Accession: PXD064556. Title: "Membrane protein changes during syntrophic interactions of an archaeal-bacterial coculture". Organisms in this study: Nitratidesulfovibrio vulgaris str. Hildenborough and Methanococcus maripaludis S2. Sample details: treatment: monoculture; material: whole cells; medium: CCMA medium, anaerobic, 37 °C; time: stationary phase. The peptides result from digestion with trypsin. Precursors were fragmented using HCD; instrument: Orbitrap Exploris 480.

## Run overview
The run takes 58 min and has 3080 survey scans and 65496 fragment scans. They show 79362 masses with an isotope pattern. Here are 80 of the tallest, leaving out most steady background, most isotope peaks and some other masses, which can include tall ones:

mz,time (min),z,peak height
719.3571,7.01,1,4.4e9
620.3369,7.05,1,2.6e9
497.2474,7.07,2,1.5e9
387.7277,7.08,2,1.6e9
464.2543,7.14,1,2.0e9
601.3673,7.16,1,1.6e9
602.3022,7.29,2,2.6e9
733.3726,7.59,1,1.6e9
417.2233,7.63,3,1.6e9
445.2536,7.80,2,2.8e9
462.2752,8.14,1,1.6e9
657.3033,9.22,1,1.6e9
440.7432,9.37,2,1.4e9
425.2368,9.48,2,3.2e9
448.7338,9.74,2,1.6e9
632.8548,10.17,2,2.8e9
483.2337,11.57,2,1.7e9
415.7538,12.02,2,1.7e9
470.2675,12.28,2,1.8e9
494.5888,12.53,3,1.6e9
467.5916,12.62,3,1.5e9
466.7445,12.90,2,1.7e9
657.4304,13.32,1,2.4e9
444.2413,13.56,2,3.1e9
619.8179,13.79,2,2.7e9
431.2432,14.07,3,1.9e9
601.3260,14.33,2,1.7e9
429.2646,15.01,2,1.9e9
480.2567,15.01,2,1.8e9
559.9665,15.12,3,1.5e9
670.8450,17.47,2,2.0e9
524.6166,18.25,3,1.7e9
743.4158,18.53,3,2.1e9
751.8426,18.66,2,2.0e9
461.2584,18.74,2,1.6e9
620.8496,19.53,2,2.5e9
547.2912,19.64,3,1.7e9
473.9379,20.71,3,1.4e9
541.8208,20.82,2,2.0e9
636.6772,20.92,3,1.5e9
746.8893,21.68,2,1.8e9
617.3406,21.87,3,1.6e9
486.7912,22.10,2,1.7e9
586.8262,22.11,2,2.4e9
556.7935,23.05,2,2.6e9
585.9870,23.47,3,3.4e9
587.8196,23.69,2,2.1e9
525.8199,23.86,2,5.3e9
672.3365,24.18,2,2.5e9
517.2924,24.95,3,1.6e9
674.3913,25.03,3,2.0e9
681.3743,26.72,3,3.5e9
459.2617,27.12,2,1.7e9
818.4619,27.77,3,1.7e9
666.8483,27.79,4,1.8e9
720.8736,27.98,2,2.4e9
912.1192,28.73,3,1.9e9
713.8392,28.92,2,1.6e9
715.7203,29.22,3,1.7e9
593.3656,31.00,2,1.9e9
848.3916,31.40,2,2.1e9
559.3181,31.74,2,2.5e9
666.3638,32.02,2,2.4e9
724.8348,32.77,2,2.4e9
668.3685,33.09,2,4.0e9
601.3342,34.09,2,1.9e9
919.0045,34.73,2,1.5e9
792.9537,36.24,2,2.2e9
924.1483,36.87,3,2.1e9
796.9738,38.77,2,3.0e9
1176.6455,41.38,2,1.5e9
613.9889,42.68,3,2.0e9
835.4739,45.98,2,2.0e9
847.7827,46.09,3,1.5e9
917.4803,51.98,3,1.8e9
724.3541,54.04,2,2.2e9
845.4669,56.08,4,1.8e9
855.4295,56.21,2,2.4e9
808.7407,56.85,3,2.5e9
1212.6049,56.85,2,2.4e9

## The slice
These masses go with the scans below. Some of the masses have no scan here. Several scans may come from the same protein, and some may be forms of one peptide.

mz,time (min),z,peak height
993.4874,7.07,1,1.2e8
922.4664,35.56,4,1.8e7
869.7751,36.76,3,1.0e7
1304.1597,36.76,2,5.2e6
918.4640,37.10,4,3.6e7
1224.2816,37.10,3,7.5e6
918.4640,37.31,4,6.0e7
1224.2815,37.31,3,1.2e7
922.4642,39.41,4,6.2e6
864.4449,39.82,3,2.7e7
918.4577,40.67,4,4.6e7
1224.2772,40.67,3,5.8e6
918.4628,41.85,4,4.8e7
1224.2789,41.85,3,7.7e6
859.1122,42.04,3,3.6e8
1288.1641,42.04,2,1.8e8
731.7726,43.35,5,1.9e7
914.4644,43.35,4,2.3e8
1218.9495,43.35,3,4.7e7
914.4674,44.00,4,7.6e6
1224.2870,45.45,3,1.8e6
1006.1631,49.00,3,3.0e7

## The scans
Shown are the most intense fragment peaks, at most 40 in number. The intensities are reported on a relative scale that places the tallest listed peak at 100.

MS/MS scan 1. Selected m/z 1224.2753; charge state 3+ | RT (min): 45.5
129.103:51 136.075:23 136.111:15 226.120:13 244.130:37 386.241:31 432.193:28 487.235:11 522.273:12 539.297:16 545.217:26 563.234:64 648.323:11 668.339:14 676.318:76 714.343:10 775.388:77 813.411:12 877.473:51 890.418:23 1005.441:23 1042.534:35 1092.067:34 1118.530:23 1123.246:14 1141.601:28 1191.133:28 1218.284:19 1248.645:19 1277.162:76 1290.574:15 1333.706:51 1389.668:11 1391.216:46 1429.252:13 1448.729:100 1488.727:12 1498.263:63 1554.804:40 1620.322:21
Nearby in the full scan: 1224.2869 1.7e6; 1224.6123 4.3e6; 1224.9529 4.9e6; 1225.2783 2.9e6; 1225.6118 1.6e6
Proposed peptide: GMDKMLVDDLGDVVVTNDGVTILREM[Oxidation]SVEHPAAK
Match probability: 55%
Close rivals: GMDKMLVDDLGDVVVTNDGVTILREMSVEH[Oxidation]PAAK (35%)
Positional isomers that this scan does not fully resolve.
Source protein: Thermosome subunit (groL, A0A2L1CBG1)
Peak annotations (first sequence): 129.103 (y(1)-H2O); 244.130 (int DK); 386.241 (y(4)); 432.193 (b(4)); 545.217 (b(5)-H2O); 563.234 (b(5)); 648.323 (a(6)); 676.318 (b(6)); 775.388 (b(7)); 877.473 (y(16)++); 890.418 (b(8)); 1005.441 (b(9)); 1042.534 (y(19)++); 1092.067 (y(20)++); 1118.530 (b(10)); 1123.246 (y(31)+++); 1141.601 (y(21)++); 1191.133 (y(22)++); 1218.284 (parent-H2O+++); 1248.645 (y(23)++); 1277.162 (y(24)++); 1290.574 (b(12)); 1333.706 (y(25)++); 1391.216 (y(26)++); 1448.729 (y(27)++); 1488.727 (b(14)); 1498.263 (y(28)++); 1554.804 (y(29)++); 1620.322 (y(30)++)

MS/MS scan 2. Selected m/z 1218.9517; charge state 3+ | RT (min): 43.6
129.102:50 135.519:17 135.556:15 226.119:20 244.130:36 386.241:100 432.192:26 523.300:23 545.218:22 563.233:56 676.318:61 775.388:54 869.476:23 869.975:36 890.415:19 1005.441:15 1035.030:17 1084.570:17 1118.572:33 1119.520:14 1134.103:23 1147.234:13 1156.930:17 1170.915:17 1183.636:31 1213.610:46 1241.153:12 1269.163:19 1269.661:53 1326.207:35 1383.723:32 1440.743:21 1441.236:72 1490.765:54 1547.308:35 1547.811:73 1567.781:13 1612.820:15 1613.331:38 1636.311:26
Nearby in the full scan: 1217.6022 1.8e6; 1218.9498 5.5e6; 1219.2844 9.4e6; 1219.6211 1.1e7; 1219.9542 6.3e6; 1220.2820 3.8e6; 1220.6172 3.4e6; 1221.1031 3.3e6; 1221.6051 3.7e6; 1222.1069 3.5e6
Proposed peptide: GMDKMLVDDLGDVVVTNDGVTILREMSVEHPAAK
Match probability: 90%
Close rivals: none close
Source protein: Thermosome subunit (groL, A0A2L1CBG1)
Peak annotations: 129.102 (y(1)-H2O); 386.241 (y(4)); 432.192 (b(4)); 523.300 (y(5)); 545.218 (b(5)-H2O); 563.233 (b(5)); 676.318 (b(6)); 775.388 (b(7)); 869.476 (y(16)++); 869.975 (y(16)++ M+1); 890.415 (b(8)); 1005.441 (b(9)); 1269.163 (y(24)++); 1269.661 (y(24)++ M+1)

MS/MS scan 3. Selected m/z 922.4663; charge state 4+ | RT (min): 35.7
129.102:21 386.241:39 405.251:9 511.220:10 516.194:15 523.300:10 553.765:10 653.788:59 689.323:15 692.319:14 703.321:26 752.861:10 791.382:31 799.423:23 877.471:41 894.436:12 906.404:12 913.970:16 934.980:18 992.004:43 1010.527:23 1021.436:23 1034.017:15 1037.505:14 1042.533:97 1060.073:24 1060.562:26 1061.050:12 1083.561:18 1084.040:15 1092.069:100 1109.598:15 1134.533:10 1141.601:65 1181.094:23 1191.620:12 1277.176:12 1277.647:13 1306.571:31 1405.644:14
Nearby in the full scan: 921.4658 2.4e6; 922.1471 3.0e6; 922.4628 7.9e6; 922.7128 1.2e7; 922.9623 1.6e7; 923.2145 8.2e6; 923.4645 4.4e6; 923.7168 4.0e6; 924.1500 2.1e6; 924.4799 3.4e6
Proposed peptide: GMDKM[Oxidation]LVDDLGDVVVTNDGVTILREM[Oxidation]SVEHPAAK
Match probability: 50%
Close rivals: GM[Oxidation]DKMLVDDLGDVVVTNDGVTILREM[Oxidation]SVEHPAAK (40%)
Positional isomers that this scan does not fully resolve.
Source protein: Thermosome subunit (groL, A0A2L1CBG1)
Peak annotations (first sequence): 129.102 (y(1)-H2O); 386.241 (y(4)); 511.220 (b(9)++); 523.300 (y(5)); 653.788 (b(12)++); 692.319 (b(6)); 703.321 (b(13)++); 752.861 (b(14)++); 791.382 (b(7)); 799.423 (y(14)++); 877.471 (y(16)++); 906.404 (b(8)); 934.980 (y(17)++); 992.004 (y(18)++); 1010.527 (y(19)-CH4SO++); 1021.436 (b(9)); 1034.017 (y(19)-NH3++); 1042.533 (y(19)++); 1083.561 (y(20)-NH3++); 1092.069 (y(20)++); 1109.598 (y(21)-CH4SO++); 1134.533 (b(10)); 1141.601 (y(21)++); 1277.176 (y(24)++); 1306.571 (b(12)); 1405.644 (b(13))

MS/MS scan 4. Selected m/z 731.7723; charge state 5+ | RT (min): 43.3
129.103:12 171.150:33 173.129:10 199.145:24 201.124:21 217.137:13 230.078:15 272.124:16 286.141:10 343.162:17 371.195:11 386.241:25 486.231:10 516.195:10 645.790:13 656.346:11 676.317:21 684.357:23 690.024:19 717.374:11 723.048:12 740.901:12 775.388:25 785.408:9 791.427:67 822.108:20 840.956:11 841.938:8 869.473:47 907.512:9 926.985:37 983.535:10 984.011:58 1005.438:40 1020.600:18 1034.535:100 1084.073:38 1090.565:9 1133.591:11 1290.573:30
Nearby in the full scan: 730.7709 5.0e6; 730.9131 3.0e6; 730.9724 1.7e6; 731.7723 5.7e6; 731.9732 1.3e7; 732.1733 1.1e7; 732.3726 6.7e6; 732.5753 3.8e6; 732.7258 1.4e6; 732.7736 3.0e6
The same neutral mass as scan 2, in a different charge state and at about the same time. Shared peaks include that scan's b(6), b(7), b(9), y(4) and y(16)++.
Proposed peptide: GMDKMLVDDLGDVVVTNDGVTILREMSVEHPAAK
Match probability: 90%
Close rivals: none close
Source protein: Thermosome subunit (groL, A0A2L1CBG1)
Peak annotations: 129.103 (y(1)-H2O); 171.150 (int VV-CO); 199.145 (int VV); 201.124 (y(2)-NH3); 230.078 (int ND); 272.124 (int GDV); 286.141 (int DLG); 371.195 (int GDVV); 386.241 (y(4)); 645.790 (b(12)++); 656.346 (y(18)+++); 676.317 (b(6)); 684.357 (y(12)++); 690.024 (y(19)+++); 723.048 (y(20)+++); 740.901 (y(13)++); 775.388 (b(7)); 791.427 (y(14)++); 840.956 (y(15)++); 869.473 (y(16)++); 926.985 (y(17)++); 984.011 (y(18)++); 1005.438 (b(9)); 1034.535 (y(19)++); 1084.073 (y(20)++); 1133.591 (y(21)++); 1290.573 (b(12))

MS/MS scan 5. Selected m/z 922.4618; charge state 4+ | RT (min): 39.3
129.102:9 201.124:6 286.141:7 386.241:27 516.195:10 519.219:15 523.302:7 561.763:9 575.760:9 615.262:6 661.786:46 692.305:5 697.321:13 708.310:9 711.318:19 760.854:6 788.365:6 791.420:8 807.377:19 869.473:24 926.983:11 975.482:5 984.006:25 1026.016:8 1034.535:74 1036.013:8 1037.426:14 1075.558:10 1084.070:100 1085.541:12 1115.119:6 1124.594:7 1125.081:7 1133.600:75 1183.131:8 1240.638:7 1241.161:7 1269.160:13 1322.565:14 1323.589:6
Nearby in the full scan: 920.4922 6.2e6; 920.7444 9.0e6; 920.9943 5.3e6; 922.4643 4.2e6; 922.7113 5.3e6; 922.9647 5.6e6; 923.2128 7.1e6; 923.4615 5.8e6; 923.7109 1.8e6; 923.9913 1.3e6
Against scan 2, this peptide measures about 31.98 Da heavier. Recurring here: that scan's y(4), y(5), y(16)++ and y(24)++. Shifted by that mass: that scan's b(6) to 708.310, b(7) to 807.377, b(9) to 1037.426.
Proposed peptide: GM[Oxidation]DKM[Oxidation]LVDDLGDVVVTNDGVTILREMSVEHPAAK
Match probability: 90%
Close rivals: none close
Source protein: Thermosome subunit (groL, A0A2L1CBG1)
Peak annotations: 129.102 (y(1)-H2O); 201.124 (y(2)-NH3); 286.141 (int DLG); 386.241 (y(4)); 519.219 (b(9)++); 523.302 (y(5)); 575.760 (b(10)++); 661.786 (b(12)++); 708.310 (b(6)); 711.318 (b(13)++); 760.854 (b(14)++); 791.420 (y(14)++); 807.377 (b(7)); 869.473 (y(16)++); 926.983 (y(17)++); 984.006 (y(18)++); 1026.016 (y(19)-NH3++); 1034.535 (y(19)++); 1037.426 (b(9)); 1075.558 (y(20)-NH3++); 1084.070 (y(20)++); 1124.594 (y(21)-H2O++); 1125.081 (y(21)-NH3++); 1133.600 (y(21)++); 1183.131 (y(22)++); 1240.638 (y(23)++); 1269.160 (y(24)++); 1322.565 (b(12))

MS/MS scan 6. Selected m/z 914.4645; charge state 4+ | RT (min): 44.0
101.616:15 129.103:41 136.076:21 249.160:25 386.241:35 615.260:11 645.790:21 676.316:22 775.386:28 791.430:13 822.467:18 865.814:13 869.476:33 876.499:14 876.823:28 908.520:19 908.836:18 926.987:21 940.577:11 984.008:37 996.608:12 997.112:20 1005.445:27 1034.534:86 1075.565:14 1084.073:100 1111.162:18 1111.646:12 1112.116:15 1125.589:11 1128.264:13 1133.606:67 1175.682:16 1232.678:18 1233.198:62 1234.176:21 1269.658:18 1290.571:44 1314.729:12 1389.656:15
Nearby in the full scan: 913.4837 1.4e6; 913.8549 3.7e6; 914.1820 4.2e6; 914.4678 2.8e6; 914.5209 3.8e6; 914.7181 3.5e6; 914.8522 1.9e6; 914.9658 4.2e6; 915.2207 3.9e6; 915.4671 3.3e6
The same neutral mass as scan 4, at another charge. Shared peaks include that scan's y(4), y(14)++, y(16)++, y(17)++, y(18)++, y(19)++, y(20)++ and y(21)++.
Proposed peptide: GMDKMLVDDLGDVVVTNDGVTILREMSVEHPAAK
Match probability: 90%
Close rivals: none close
Source protein: Thermosome subunit (groL, A0A2L1CBG1)
Peak annotations: 129.103 (y(1)-H2O); 386.241 (y(4)); 645.790 (b(12)++); 676.316 (b(6)); 775.386 (b(7)); 791.430 (y(14)++); 869.476 (y(16)++); 926.987 (y(17)++); 984.008 (y(18)++); 1005.445 (b(9)); 1034.534 (y(19)++); 1075.565 (y(20)-NH3++); 1084.073 (y(20)++); 1133.606 (y(21)++); 1290.571 (b(12)); 1389.656 (b(13))

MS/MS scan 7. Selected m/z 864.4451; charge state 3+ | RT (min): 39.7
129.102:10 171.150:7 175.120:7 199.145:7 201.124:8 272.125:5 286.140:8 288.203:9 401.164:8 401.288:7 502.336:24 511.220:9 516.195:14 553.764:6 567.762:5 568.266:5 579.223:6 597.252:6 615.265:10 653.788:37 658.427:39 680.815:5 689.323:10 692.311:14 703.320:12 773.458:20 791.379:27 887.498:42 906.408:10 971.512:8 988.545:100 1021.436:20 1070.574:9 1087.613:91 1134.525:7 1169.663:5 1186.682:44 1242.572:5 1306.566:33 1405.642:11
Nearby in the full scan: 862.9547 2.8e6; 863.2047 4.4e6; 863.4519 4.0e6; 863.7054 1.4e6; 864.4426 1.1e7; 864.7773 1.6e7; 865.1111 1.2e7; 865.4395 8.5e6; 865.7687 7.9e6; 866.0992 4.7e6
Proposed peptide: GMDKM[Oxidation]LVDDLGDVVVTNDGVTILR
Match probability: 55%
Close rivals: GM[Oxidation]DKMLVDDLGDVVVTNDGVTILR (45%)
Positional isomers that this scan does not fully resolve.
Source protein: Thermosome subunit (groL, A0A2L1CBG1)
Peak annotations (first sequence): 171.150 (int VV-CO); 175.120 (y(1)); 199.145 (int VV); 201.124 (int VT); 272.125 (int GDV); 286.140 (int DLG); 288.203 (y(2)); 401.288 (y(3)); 502.336 (y(4)); 511.220 (b(9)++); 567.762 (b(10)++); 568.266 (b(10)++ M+1); 579.223 (b(5)); 653.788 (b(12)++); 658.427 (y(6)); 692.311 (b(6)); 703.320 (b(13)++); 773.458 (y(7)); 791.379 (b(7)); 887.498 (y(8)); 906.408 (b(8)); 971.512 (y(9)-NH3); 988.545 (y(9)); 1021.436 (b(9)); 1087.613 (y(10)); 1134.525 (b(10)); 1169.663 (y(11)-NH3); 1186.682 (y(11)); 1242.572 (b(12)-CH4SO); 1306.566 (b(12)); 1405.642 (b(13))

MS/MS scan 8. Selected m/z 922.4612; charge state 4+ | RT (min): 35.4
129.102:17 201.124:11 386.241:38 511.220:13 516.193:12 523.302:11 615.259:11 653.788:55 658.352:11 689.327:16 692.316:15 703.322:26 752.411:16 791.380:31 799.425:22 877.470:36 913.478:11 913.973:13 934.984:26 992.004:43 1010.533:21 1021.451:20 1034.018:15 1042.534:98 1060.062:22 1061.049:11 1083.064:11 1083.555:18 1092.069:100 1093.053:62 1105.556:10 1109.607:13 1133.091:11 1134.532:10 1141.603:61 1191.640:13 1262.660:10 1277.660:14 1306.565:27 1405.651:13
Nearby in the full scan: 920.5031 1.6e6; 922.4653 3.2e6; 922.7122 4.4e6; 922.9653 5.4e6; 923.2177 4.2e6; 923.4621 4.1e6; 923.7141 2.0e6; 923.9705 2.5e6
Proposed peptide: GMDKM[Oxidation]LVDDLGDVVVTNDGVTILREM[Oxidation]SVEHPAAK
Match probability: 50%
Close rivals: GM[Oxidation]DKMLVDDLGDVVVTNDGVTILREM[Oxidation]SVEHPAAK (40%)
Positional isomers that this scan does not fully resolve.
Source protein: Thermosome subunit (groL, A0A2L1CBG1)
Peak annotations (first sequence): 129.102 (y(1)-H2O); 201.124 (y(2)-NH3); 386.241 (y(4)); 511.220 (b(9)++); 523.302 (y(5)); 653.788 (b(12)++); 692.316 (b(6)); 703.322 (b(13)++); 791.380 (b(7)); 799.425 (y(14)++); 877.470 (y(16)++); 934.984 (y(17)++); 992.004 (y(18)++); 1010.533 (y(19)-CH4SO++); 1021.451 (b(9)); 1034.018 (y(19)-NH3++); 1042.534 (y(19)++); 1060.062 (y(20)-CH4SO++); 1083.064 (y(20)-H2O++); 1083.555 (y(20)-NH3++); 1092.069 (y(20)++); 1109.607 (y(21)-CH4SO++); 1133.091 (y(21)-NH3++); 1134.532 (b(10)); 1141.603 (y(21)++); 1306.565 (b(12)); 1405.651 (b(13))

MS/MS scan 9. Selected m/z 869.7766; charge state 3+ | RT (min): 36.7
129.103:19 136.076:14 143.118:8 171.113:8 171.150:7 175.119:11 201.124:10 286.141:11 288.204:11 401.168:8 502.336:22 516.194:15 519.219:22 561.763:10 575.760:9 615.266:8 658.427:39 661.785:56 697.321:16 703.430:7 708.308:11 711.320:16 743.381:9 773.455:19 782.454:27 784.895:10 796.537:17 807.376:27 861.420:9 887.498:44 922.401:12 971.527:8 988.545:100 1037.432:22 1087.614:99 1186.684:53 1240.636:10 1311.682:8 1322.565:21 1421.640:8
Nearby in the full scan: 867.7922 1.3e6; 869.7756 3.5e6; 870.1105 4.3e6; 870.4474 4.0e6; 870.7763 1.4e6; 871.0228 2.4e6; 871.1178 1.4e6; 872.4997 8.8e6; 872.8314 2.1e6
Relative to scan 5, this peptide measures about 1079.51 Da lighter. Recurring here: scan 5's b(6), b(7), b(9), b(9)++, b(10)++, b(12), b(12)++ and b(13)++.
Proposed peptide: GM[Oxidation]DKM[Oxidation]LVDDLGDVVVTNDGVTILR
Match probability: 99%
Close rivals: none close
Source protein: Thermosome subunit (groL, A0A2L1CBG1)
Peak annotations: 143.118 (int LG-CO); 171.113 (int LG); 175.119 (y(1)); 201.124 (int VT); 286.141 (int DLG); 288.204 (y(2)); 401.168 (int DDLG); 502.336 (y(4)); 519.219 (b(9)++); 575.760 (b(10)++); 658.427 (y(6)); 661.785 (b(12)++); 708.308 (b(6)); 711.320 (b(13)++); 743.381 (b(7)-CH4SO); 773.455 (y(7)); 807.376 (b(7)); 887.498 (y(8)); 922.401 (b(8)); 971.527 (y(9)-NH3); 988.545 (y(9)); 1037.432 (b(9)); 1087.614 (y(10)); 1186.684 (y(11)); 1322.565 (b(12)); 1421.640 (b(13))

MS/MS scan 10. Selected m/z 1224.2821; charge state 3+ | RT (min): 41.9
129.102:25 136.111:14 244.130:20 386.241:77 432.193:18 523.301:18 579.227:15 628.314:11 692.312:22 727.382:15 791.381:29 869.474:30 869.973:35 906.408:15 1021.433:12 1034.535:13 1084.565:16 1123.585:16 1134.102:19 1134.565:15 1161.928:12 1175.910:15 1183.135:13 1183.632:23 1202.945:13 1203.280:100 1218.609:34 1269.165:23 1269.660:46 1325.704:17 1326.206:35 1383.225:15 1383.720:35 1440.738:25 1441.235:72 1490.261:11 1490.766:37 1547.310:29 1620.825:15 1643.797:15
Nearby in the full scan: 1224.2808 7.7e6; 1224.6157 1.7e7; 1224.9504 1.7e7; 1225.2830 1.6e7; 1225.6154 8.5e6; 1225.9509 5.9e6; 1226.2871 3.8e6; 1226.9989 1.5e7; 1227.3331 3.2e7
Relative to scan 5, the neutral mass is about 15.99 Da lighter. The peaks in common include scan 5's y(4), y(5), y(16)++, y(19)++, y(22)++ and y(24)++. Moved by the same mass: that scan's b(6) to 692.312, b(7) to 791.381, b(9) to 1021.433.
Proposed peptide: GMDKM[Oxidation]LVDDLGDVVVTNDGVTILREMSVEHPAAK
Match probability: 80%
Close rivals: GM[Oxidation]DKMLVDDLGDVVVTNDGVTILREMSVEHPAAK (5%)
Positional isomers that this scan does not fully resolve.
Source protein: Thermosome subunit (groL, A0A2L1CBG1)
Peak annotations (first sequence): 129.102 (y(1)-H2O); 386.241 (y(4)); 432.193 (b(4)); 523.301 (y(5)); 579.227 (b(5)); 628.314 (b(6)-CH4SO); 692.312 (b(6)); 727.382 (b(7)-CH4SO); 791.381 (b(7)); 869.474 (y(16)++); 869.973 (y(16)++ M+1); 906.408 (b(8)); 1021.433 (b(9)); 1034.535 (y(19)++); 1183.135 (y(22)++); 1183.632 (y(22)++ M+1); 1202.945 (parent-CH4SO+++); 1218.609 (parent-NH3+++); 1269.165 (y(24)++); 1269.660 (y(24)++ M+1); 1325.704 (y(25)++); 1326.206 (y(25)++ M+1); 1383.225 (y(26)++); 1383.720 (y(26)++ M+1); 1440.738 (y(27)++); 1441.235 (y(27)++ M+1); 1490.261 (y(28)++); 1490.766 (y(28)++ M+1)

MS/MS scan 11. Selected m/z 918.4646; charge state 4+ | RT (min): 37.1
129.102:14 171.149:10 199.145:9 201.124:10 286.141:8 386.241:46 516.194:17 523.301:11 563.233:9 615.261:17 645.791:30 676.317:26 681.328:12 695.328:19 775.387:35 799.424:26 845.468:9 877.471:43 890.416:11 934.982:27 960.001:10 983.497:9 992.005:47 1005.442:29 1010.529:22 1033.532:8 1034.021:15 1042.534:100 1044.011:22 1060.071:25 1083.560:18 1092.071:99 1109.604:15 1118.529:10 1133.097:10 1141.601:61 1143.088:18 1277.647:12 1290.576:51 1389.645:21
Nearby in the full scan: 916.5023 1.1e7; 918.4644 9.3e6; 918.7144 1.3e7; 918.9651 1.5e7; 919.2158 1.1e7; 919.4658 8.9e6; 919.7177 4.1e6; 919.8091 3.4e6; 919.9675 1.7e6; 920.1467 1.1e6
Compared with scan 2, this peptide measures about 16.00 Da heavier. Recurring here: scan 2's b(5), b(6), b(7), b(8), b(9), y(4) and y(5). Shifted by that mass, divided by the ion's charge: scan 2's y(16)++ to 877.471.
Proposed peptide: GMDKMLVDDLGDVVVTNDGVTILREM[Oxidation]SVEHPAAK
Match probability: 90%
Close rivals: none close
Source protein: Thermosome subunit (groL, A0A2L1CBG1)
Peak annotations: 129.102 (y(1)-H2O); 171.149 (int VV-CO); 199.145 (int VV); 201.124 (y(2)-NH3); 286.141 (int DLG); 386.241 (y(4)); 523.301 (y(5)); 563.233 (b(5)); 645.791 (b(12)++); 676.317 (b(6)); 695.328 (b(13)++); 775.387 (b(7)); 799.424 (y(14)++); 845.468 (y(16)-CH4SO++); 877.471 (y(16)++); 890.416 (b(8)); 934.982 (y(17)++); 960.001 (y(18)-CH4SO++); 983.497 (y(18)-NH3++); 992.005 (y(18)++); 1005.442 (b(9)); 1010.529 (y(19)-CH4SO++); 1033.532 (y(19)-H2O++); 1034.021 (y(19)-NH3++); 1042.534 (y(19)++); 1060.071 (y(20)-CH4SO++); 1083.560 (y(20)-NH3++); 1092.071 (y(20)++); 1109.604 (y(21)-CH4SO++); 1118.529 (b(10)); 1133.097 (y(21)-NH3++); 1141.601 (y(21)++); 1290.576 (b(12)); 1389.645 (b(13))

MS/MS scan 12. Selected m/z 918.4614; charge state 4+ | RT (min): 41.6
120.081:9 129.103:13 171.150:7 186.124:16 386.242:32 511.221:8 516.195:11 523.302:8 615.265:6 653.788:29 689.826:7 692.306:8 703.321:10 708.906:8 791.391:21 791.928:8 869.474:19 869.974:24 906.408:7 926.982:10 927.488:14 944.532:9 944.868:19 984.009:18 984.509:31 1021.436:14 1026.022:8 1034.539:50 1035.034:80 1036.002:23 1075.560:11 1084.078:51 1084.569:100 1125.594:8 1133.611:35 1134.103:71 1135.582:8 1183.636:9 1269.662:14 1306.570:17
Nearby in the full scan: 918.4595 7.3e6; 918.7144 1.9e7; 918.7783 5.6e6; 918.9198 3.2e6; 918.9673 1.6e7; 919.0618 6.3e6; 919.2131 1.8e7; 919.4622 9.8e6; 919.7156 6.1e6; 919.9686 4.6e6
Proposed peptide: GMDKM[Oxidation]LVDDLGDVVVTNDGVTILREMSVEHPAAK
Match probability: 50%
Close rivals: GM[Oxidation]DKMLVDDLGDVVVTNDGVTILREMSVEHPAAK (40%)
Positional isomers that this scan does not fully resolve.
Source protein: Thermosome subunit (groL, A0A2L1CBG1)
Peak annotations (first sequence): 129.103 (y(1)-H2O); 386.242 (y(4)); 511.221 (b(9)++); 523.302 (y(5)); 653.788 (b(12)++); 692.306 (b(6)); 703.321 (b(13)++); 791.391 (b(7)); 869.474 (y(16)++); 869.974 (y(16)++ M+1); 906.408 (b(8)); 926.982 (y(17)++); 927.488 (y(17)++ M+1); 984.009 (y(18)++); 984.509 (y(18)++ M+1); 1021.436 (b(9)); 1026.022 (y(19)-NH3++); 1034.539 (y(19)++); 1035.034 (y(19)++ M+1); 1075.560 (y(20)-NH3++); 1084.078 (y(20)++); 1133.611 (y(21)++); 1134.103 (y(21)++ M+1); 1306.570 (b(12))

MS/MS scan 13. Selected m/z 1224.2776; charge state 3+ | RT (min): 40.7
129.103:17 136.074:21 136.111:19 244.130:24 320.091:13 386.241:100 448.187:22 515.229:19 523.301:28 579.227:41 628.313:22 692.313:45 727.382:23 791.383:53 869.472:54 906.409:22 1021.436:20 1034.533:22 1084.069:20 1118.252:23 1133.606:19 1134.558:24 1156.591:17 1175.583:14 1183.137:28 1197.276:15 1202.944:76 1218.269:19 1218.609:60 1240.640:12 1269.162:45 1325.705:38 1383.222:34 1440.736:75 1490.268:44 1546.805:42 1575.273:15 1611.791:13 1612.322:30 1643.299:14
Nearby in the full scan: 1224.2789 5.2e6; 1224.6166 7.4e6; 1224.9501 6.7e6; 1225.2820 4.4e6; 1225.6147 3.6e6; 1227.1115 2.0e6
Relative to scan 5, this peptide measures about 16.01 Da lighter. Shared peaks include that scan's y(5), y(16)++, y(19)++, y(20)++, y(21)++, y(22)++, y(23)++ and y(24)++. Shifted by that mass: scan 5's b(6) to 692.313, b(7) to 791.383, b(9) to 1021.436.
Proposed peptide: GM[Oxidation]DKMLVDDLGDVVVTNDGVTILREMSVEHPAAK
Match probability: 90%
Close rivals: none close
Source protein: Thermosome subunit (groL, A0A2L1CBG1)
Peak annotations: 129.103 (y(1)-H2O); 244.130 (int DK); 320.091 (b(3)); 386.241 (y(4)); 448.187 (b(4)); 515.229 (b(5)-CH4SO); 523.301 (y(5)); 579.227 (b(5)); 628.313 (b(6)-CH4SO); 692.313 (b(6)); 727.382 (b(7)-CH4SO); 791.383 (b(7)); 869.472 (y(16)++); 906.409 (b(8)); 1021.436 (b(9)); 1034.533 (y(19)++); 1084.069 (y(20)++); 1133.606 (y(21)++); 1183.137 (y(22)++); 1202.944 (parent-CH4SO+++); 1218.269 (parent-H2O+++); 1218.609 (parent-NH3+++); 1240.640 (y(23)++); 1269.162 (y(24)++); 1325.705 (y(25)++); 1383.222 (y(26)++); 1440.736 (y(27)++); 1490.268 (y(28)++); 1546.805 (y(29)++); 1612.322 (y(30)++); 1643.299 (b(30)++)

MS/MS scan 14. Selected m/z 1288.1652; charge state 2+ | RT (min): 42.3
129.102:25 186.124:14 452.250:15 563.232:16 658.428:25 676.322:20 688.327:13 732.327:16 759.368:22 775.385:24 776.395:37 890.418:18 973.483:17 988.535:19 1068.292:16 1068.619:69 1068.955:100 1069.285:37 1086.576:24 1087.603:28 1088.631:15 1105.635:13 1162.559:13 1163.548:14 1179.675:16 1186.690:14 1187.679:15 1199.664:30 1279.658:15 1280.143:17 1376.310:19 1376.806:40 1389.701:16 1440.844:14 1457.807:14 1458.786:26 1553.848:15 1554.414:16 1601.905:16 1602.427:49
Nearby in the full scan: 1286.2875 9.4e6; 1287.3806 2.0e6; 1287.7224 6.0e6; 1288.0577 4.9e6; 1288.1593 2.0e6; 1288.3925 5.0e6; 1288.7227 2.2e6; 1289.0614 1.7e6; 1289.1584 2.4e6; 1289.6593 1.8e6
Compared with scan 9, this peptide measures about 31.99 Da lighter. Recurring here: that scan's y(6), y(9), y(10) and y(11). Moved by the same mass: that scan's b(6) to 676.322, b(7) to 775.385, b(8) to 890.418.
Proposed peptide: GMDKMLVDDLGDVVVTNDGVTILR
Match probability: 90%
Close rivals: none close
Source protein: Thermosome subunit (groL, A0A2L1CBG1)
Peak annotations: 563.232 (b(5)); 658.428 (y(6)); 676.322 (b(6)); 775.385 (b(7)); 890.418 (b(8)); 988.535 (y(9)); 1087.603 (y(10)); 1186.690 (y(11)); 1279.658 (parent-NH3++); 1457.807 (y(14)); 1553.848 (y(15)-NH3)

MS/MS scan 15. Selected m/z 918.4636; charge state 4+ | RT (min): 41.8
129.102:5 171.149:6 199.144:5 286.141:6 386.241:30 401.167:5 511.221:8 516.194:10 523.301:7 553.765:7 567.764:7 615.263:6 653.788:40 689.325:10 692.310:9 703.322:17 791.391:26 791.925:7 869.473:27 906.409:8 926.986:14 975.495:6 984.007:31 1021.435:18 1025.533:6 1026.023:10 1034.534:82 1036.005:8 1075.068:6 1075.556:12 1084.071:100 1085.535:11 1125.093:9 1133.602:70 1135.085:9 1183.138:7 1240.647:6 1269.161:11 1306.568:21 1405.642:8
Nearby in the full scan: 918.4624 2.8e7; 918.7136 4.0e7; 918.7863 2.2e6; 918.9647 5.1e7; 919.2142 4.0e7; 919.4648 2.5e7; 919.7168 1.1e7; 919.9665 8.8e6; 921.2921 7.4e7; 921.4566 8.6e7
Proposed peptide: GMDKM[Oxidation]LVDDLGDVVVTNDGVTILREMSVEHPAAK
Match probability: 50%
Close rivals: GM[Oxidation]DKMLVDDLGDVVVTNDGVTILREMSVEHPAAK (40%)
Positional isomers that this scan does not fully resolve.
Source protein: Thermosome subunit (groL, A0A2L1CBG1)
Peak annotations (first sequence): 129.102 (y(1)-H2O); 171.149 (int VV-CO); 199.144 (int VV); 286.141 (int DLG); 386.241 (y(4)); 401.167 (int DDLG); 511.221 (b(9)++); 523.301 (y(5)); 567.764 (b(10)++); 653.788 (b(12)++); 692.310 (b(6)); 703.322 (b(13)++); 869.473 (y(16)++); 906.409 (b(8)); 926.986 (y(17)++); 975.495 (y(18)-NH3++); 984.007 (y(18)++); 1021.435 (b(9)); 1025.533 (y(19)-H2O++); 1026.023 (y(19)-NH3++); 1034.534 (y(19)++); 1075.068 (y(20)-H2O++); 1075.556 (y(20)-NH3++); 1084.071 (y(20)++); 1125.093 (y(21)-NH3++); 1133.602 (y(21)++); 1183.138 (y(22)++); 1240.647 (y(23)++); 1269.161 (y(24)++); 1306.568 (b(12)); 1405.642 (b(13))

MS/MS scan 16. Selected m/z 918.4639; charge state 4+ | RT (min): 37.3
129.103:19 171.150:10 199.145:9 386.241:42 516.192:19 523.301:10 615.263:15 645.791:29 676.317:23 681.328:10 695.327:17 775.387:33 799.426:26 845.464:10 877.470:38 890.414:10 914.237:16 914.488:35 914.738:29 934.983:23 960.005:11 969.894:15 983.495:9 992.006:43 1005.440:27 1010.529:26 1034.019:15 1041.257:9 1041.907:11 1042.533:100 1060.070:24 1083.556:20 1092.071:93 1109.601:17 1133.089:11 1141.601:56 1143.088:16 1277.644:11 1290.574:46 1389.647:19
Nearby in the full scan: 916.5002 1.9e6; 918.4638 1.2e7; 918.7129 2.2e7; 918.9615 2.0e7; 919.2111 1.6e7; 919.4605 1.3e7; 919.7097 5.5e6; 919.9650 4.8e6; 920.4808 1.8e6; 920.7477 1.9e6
The same precursor as scan 11 and at about the same time. Shared peaks include that scan's y(5), y(14)++, y(16)++, y(17)++, y(18)++, y(19)++, y(20)++ and y(21)++.
Proposed peptide: GMDKMLVDDLGDVVVTNDGVTILREM[Oxidation]SVEHPAAK
Match probability: 90%
Close rivals: none close
Source protein: Thermosome subunit (groL, A0A2L1CBG1)
Peak annotations: 129.103 (y(1)-H2O); 171.150 (int VV-CO); 199.145 (int VV); 386.241 (y(4)); 523.301 (y(5)); 645.791 (b(12)++); 676.317 (b(6)); 695.327 (b(13)++); 775.387 (b(7)); 799.426 (y(14)++); 877.470 (y(16)++); 890.414 (b(8)); 934.983 (y(17)++); 960.005 (y(18)-CH4SO++); 983.495 (y(18)-NH3++); 992.006 (y(18)++); 1005.440 (b(9)); 1010.529 (y(19)-CH4SO++); 1034.019 (y(19)-NH3++); 1042.533 (y(19)++); 1060.070 (y(20)-CH4SO++); 1083.556 (y(20)-NH3++); 1092.071 (y(20)++); 1109.601 (y(21)-CH4SO++); 1133.089 (y(21)-NH3++); 1141.601 (y(21)++); 1290.574 (b(12)); 1389.647 (b(13))

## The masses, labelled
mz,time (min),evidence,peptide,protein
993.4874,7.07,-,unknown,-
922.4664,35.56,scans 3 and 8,GMDKM[Oxidation]LVDDLGDVVVTNDGVTILREM[Oxidation]SVEHPAAK (site uncertain),groL
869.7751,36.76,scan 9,GM[Oxidation]DKM[Oxidation]LVDDLGDVVVTNDGVTILR,groL
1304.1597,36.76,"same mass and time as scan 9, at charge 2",GM[Oxidation]DKM[Oxidation]LVDDLGDVVVTNDGVTILR,groL
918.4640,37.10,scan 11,GMDKMLVDDLGDVVVTNDGVTILREM[Oxidation]SVEHPAAK,groL
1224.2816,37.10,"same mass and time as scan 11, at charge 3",GMDKMLVDDLGDVVVTNDGVTILREM[Oxidation]SVEHPAAK,groL
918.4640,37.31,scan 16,GMDKMLVDDLGDVVVTNDGVTILREM[Oxidation]SVEHPAAK,groL
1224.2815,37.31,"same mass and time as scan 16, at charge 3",GMDKMLVDDLGDVVVTNDGVTILREM[Oxidation]SVEHPAAK,groL
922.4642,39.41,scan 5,GM[Oxidation]DKM[Oxidation]LVDDLGDVVVTNDGVTILREMSVEHPAAK,groL
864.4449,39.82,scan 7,GMDKM[Oxidation]LVDDLGDVVVTNDGVTILR (site uncertain),groL
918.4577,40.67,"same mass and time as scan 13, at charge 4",GM[Oxidation]DKMLVDDLGDVVVTNDGVTILREMSVEHPAAK,groL
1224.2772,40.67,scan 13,GM[Oxidation]DKMLVDDLGDVVVTNDGVTILREMSVEHPAAK,groL
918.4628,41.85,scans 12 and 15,GMDKM[Oxidation]LVDDLGDVVVTNDGVTILREMSVEHPAAK (site uncertain),groL
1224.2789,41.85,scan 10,GMDKM[Oxidation]LVDDLGDVVVTNDGVTILREMSVEHPAAK (site uncertain),groL
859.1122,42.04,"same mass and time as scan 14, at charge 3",GMDKMLVDDLGDVVVTNDGVTILR,groL
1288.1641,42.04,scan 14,GMDKMLVDDLGDVVVTNDGVTILR,groL
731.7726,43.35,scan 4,GMDKMLVDDLGDVVVTNDGVTILREMSVEHPAAK,groL
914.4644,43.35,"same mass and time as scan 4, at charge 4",GMDKMLVDDLGDVVVTNDGVTILREMSVEHPAAK,groL
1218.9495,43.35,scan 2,GMDKMLVDDLGDVVVTNDGVTILREMSVEHPAAK,groL
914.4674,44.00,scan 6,GMDKMLVDDLGDVVVTNDGVTILREMSVEHPAAK,groL
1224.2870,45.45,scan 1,GMDKMLVDDLGDVVVTNDGVTILREM[Oxidation]SVEHPAAK (site uncertain),groL
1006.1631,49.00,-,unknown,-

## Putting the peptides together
- Scans 1, 2, 3, 4, 5, 6, 7, 8, 9, 10, 11, 12, 13, 14, 15 and 16: 2 peptides of Thermosome subunit (groL, A0A2L1CBG1). These scans cover residues 43-76 of its 543 residues.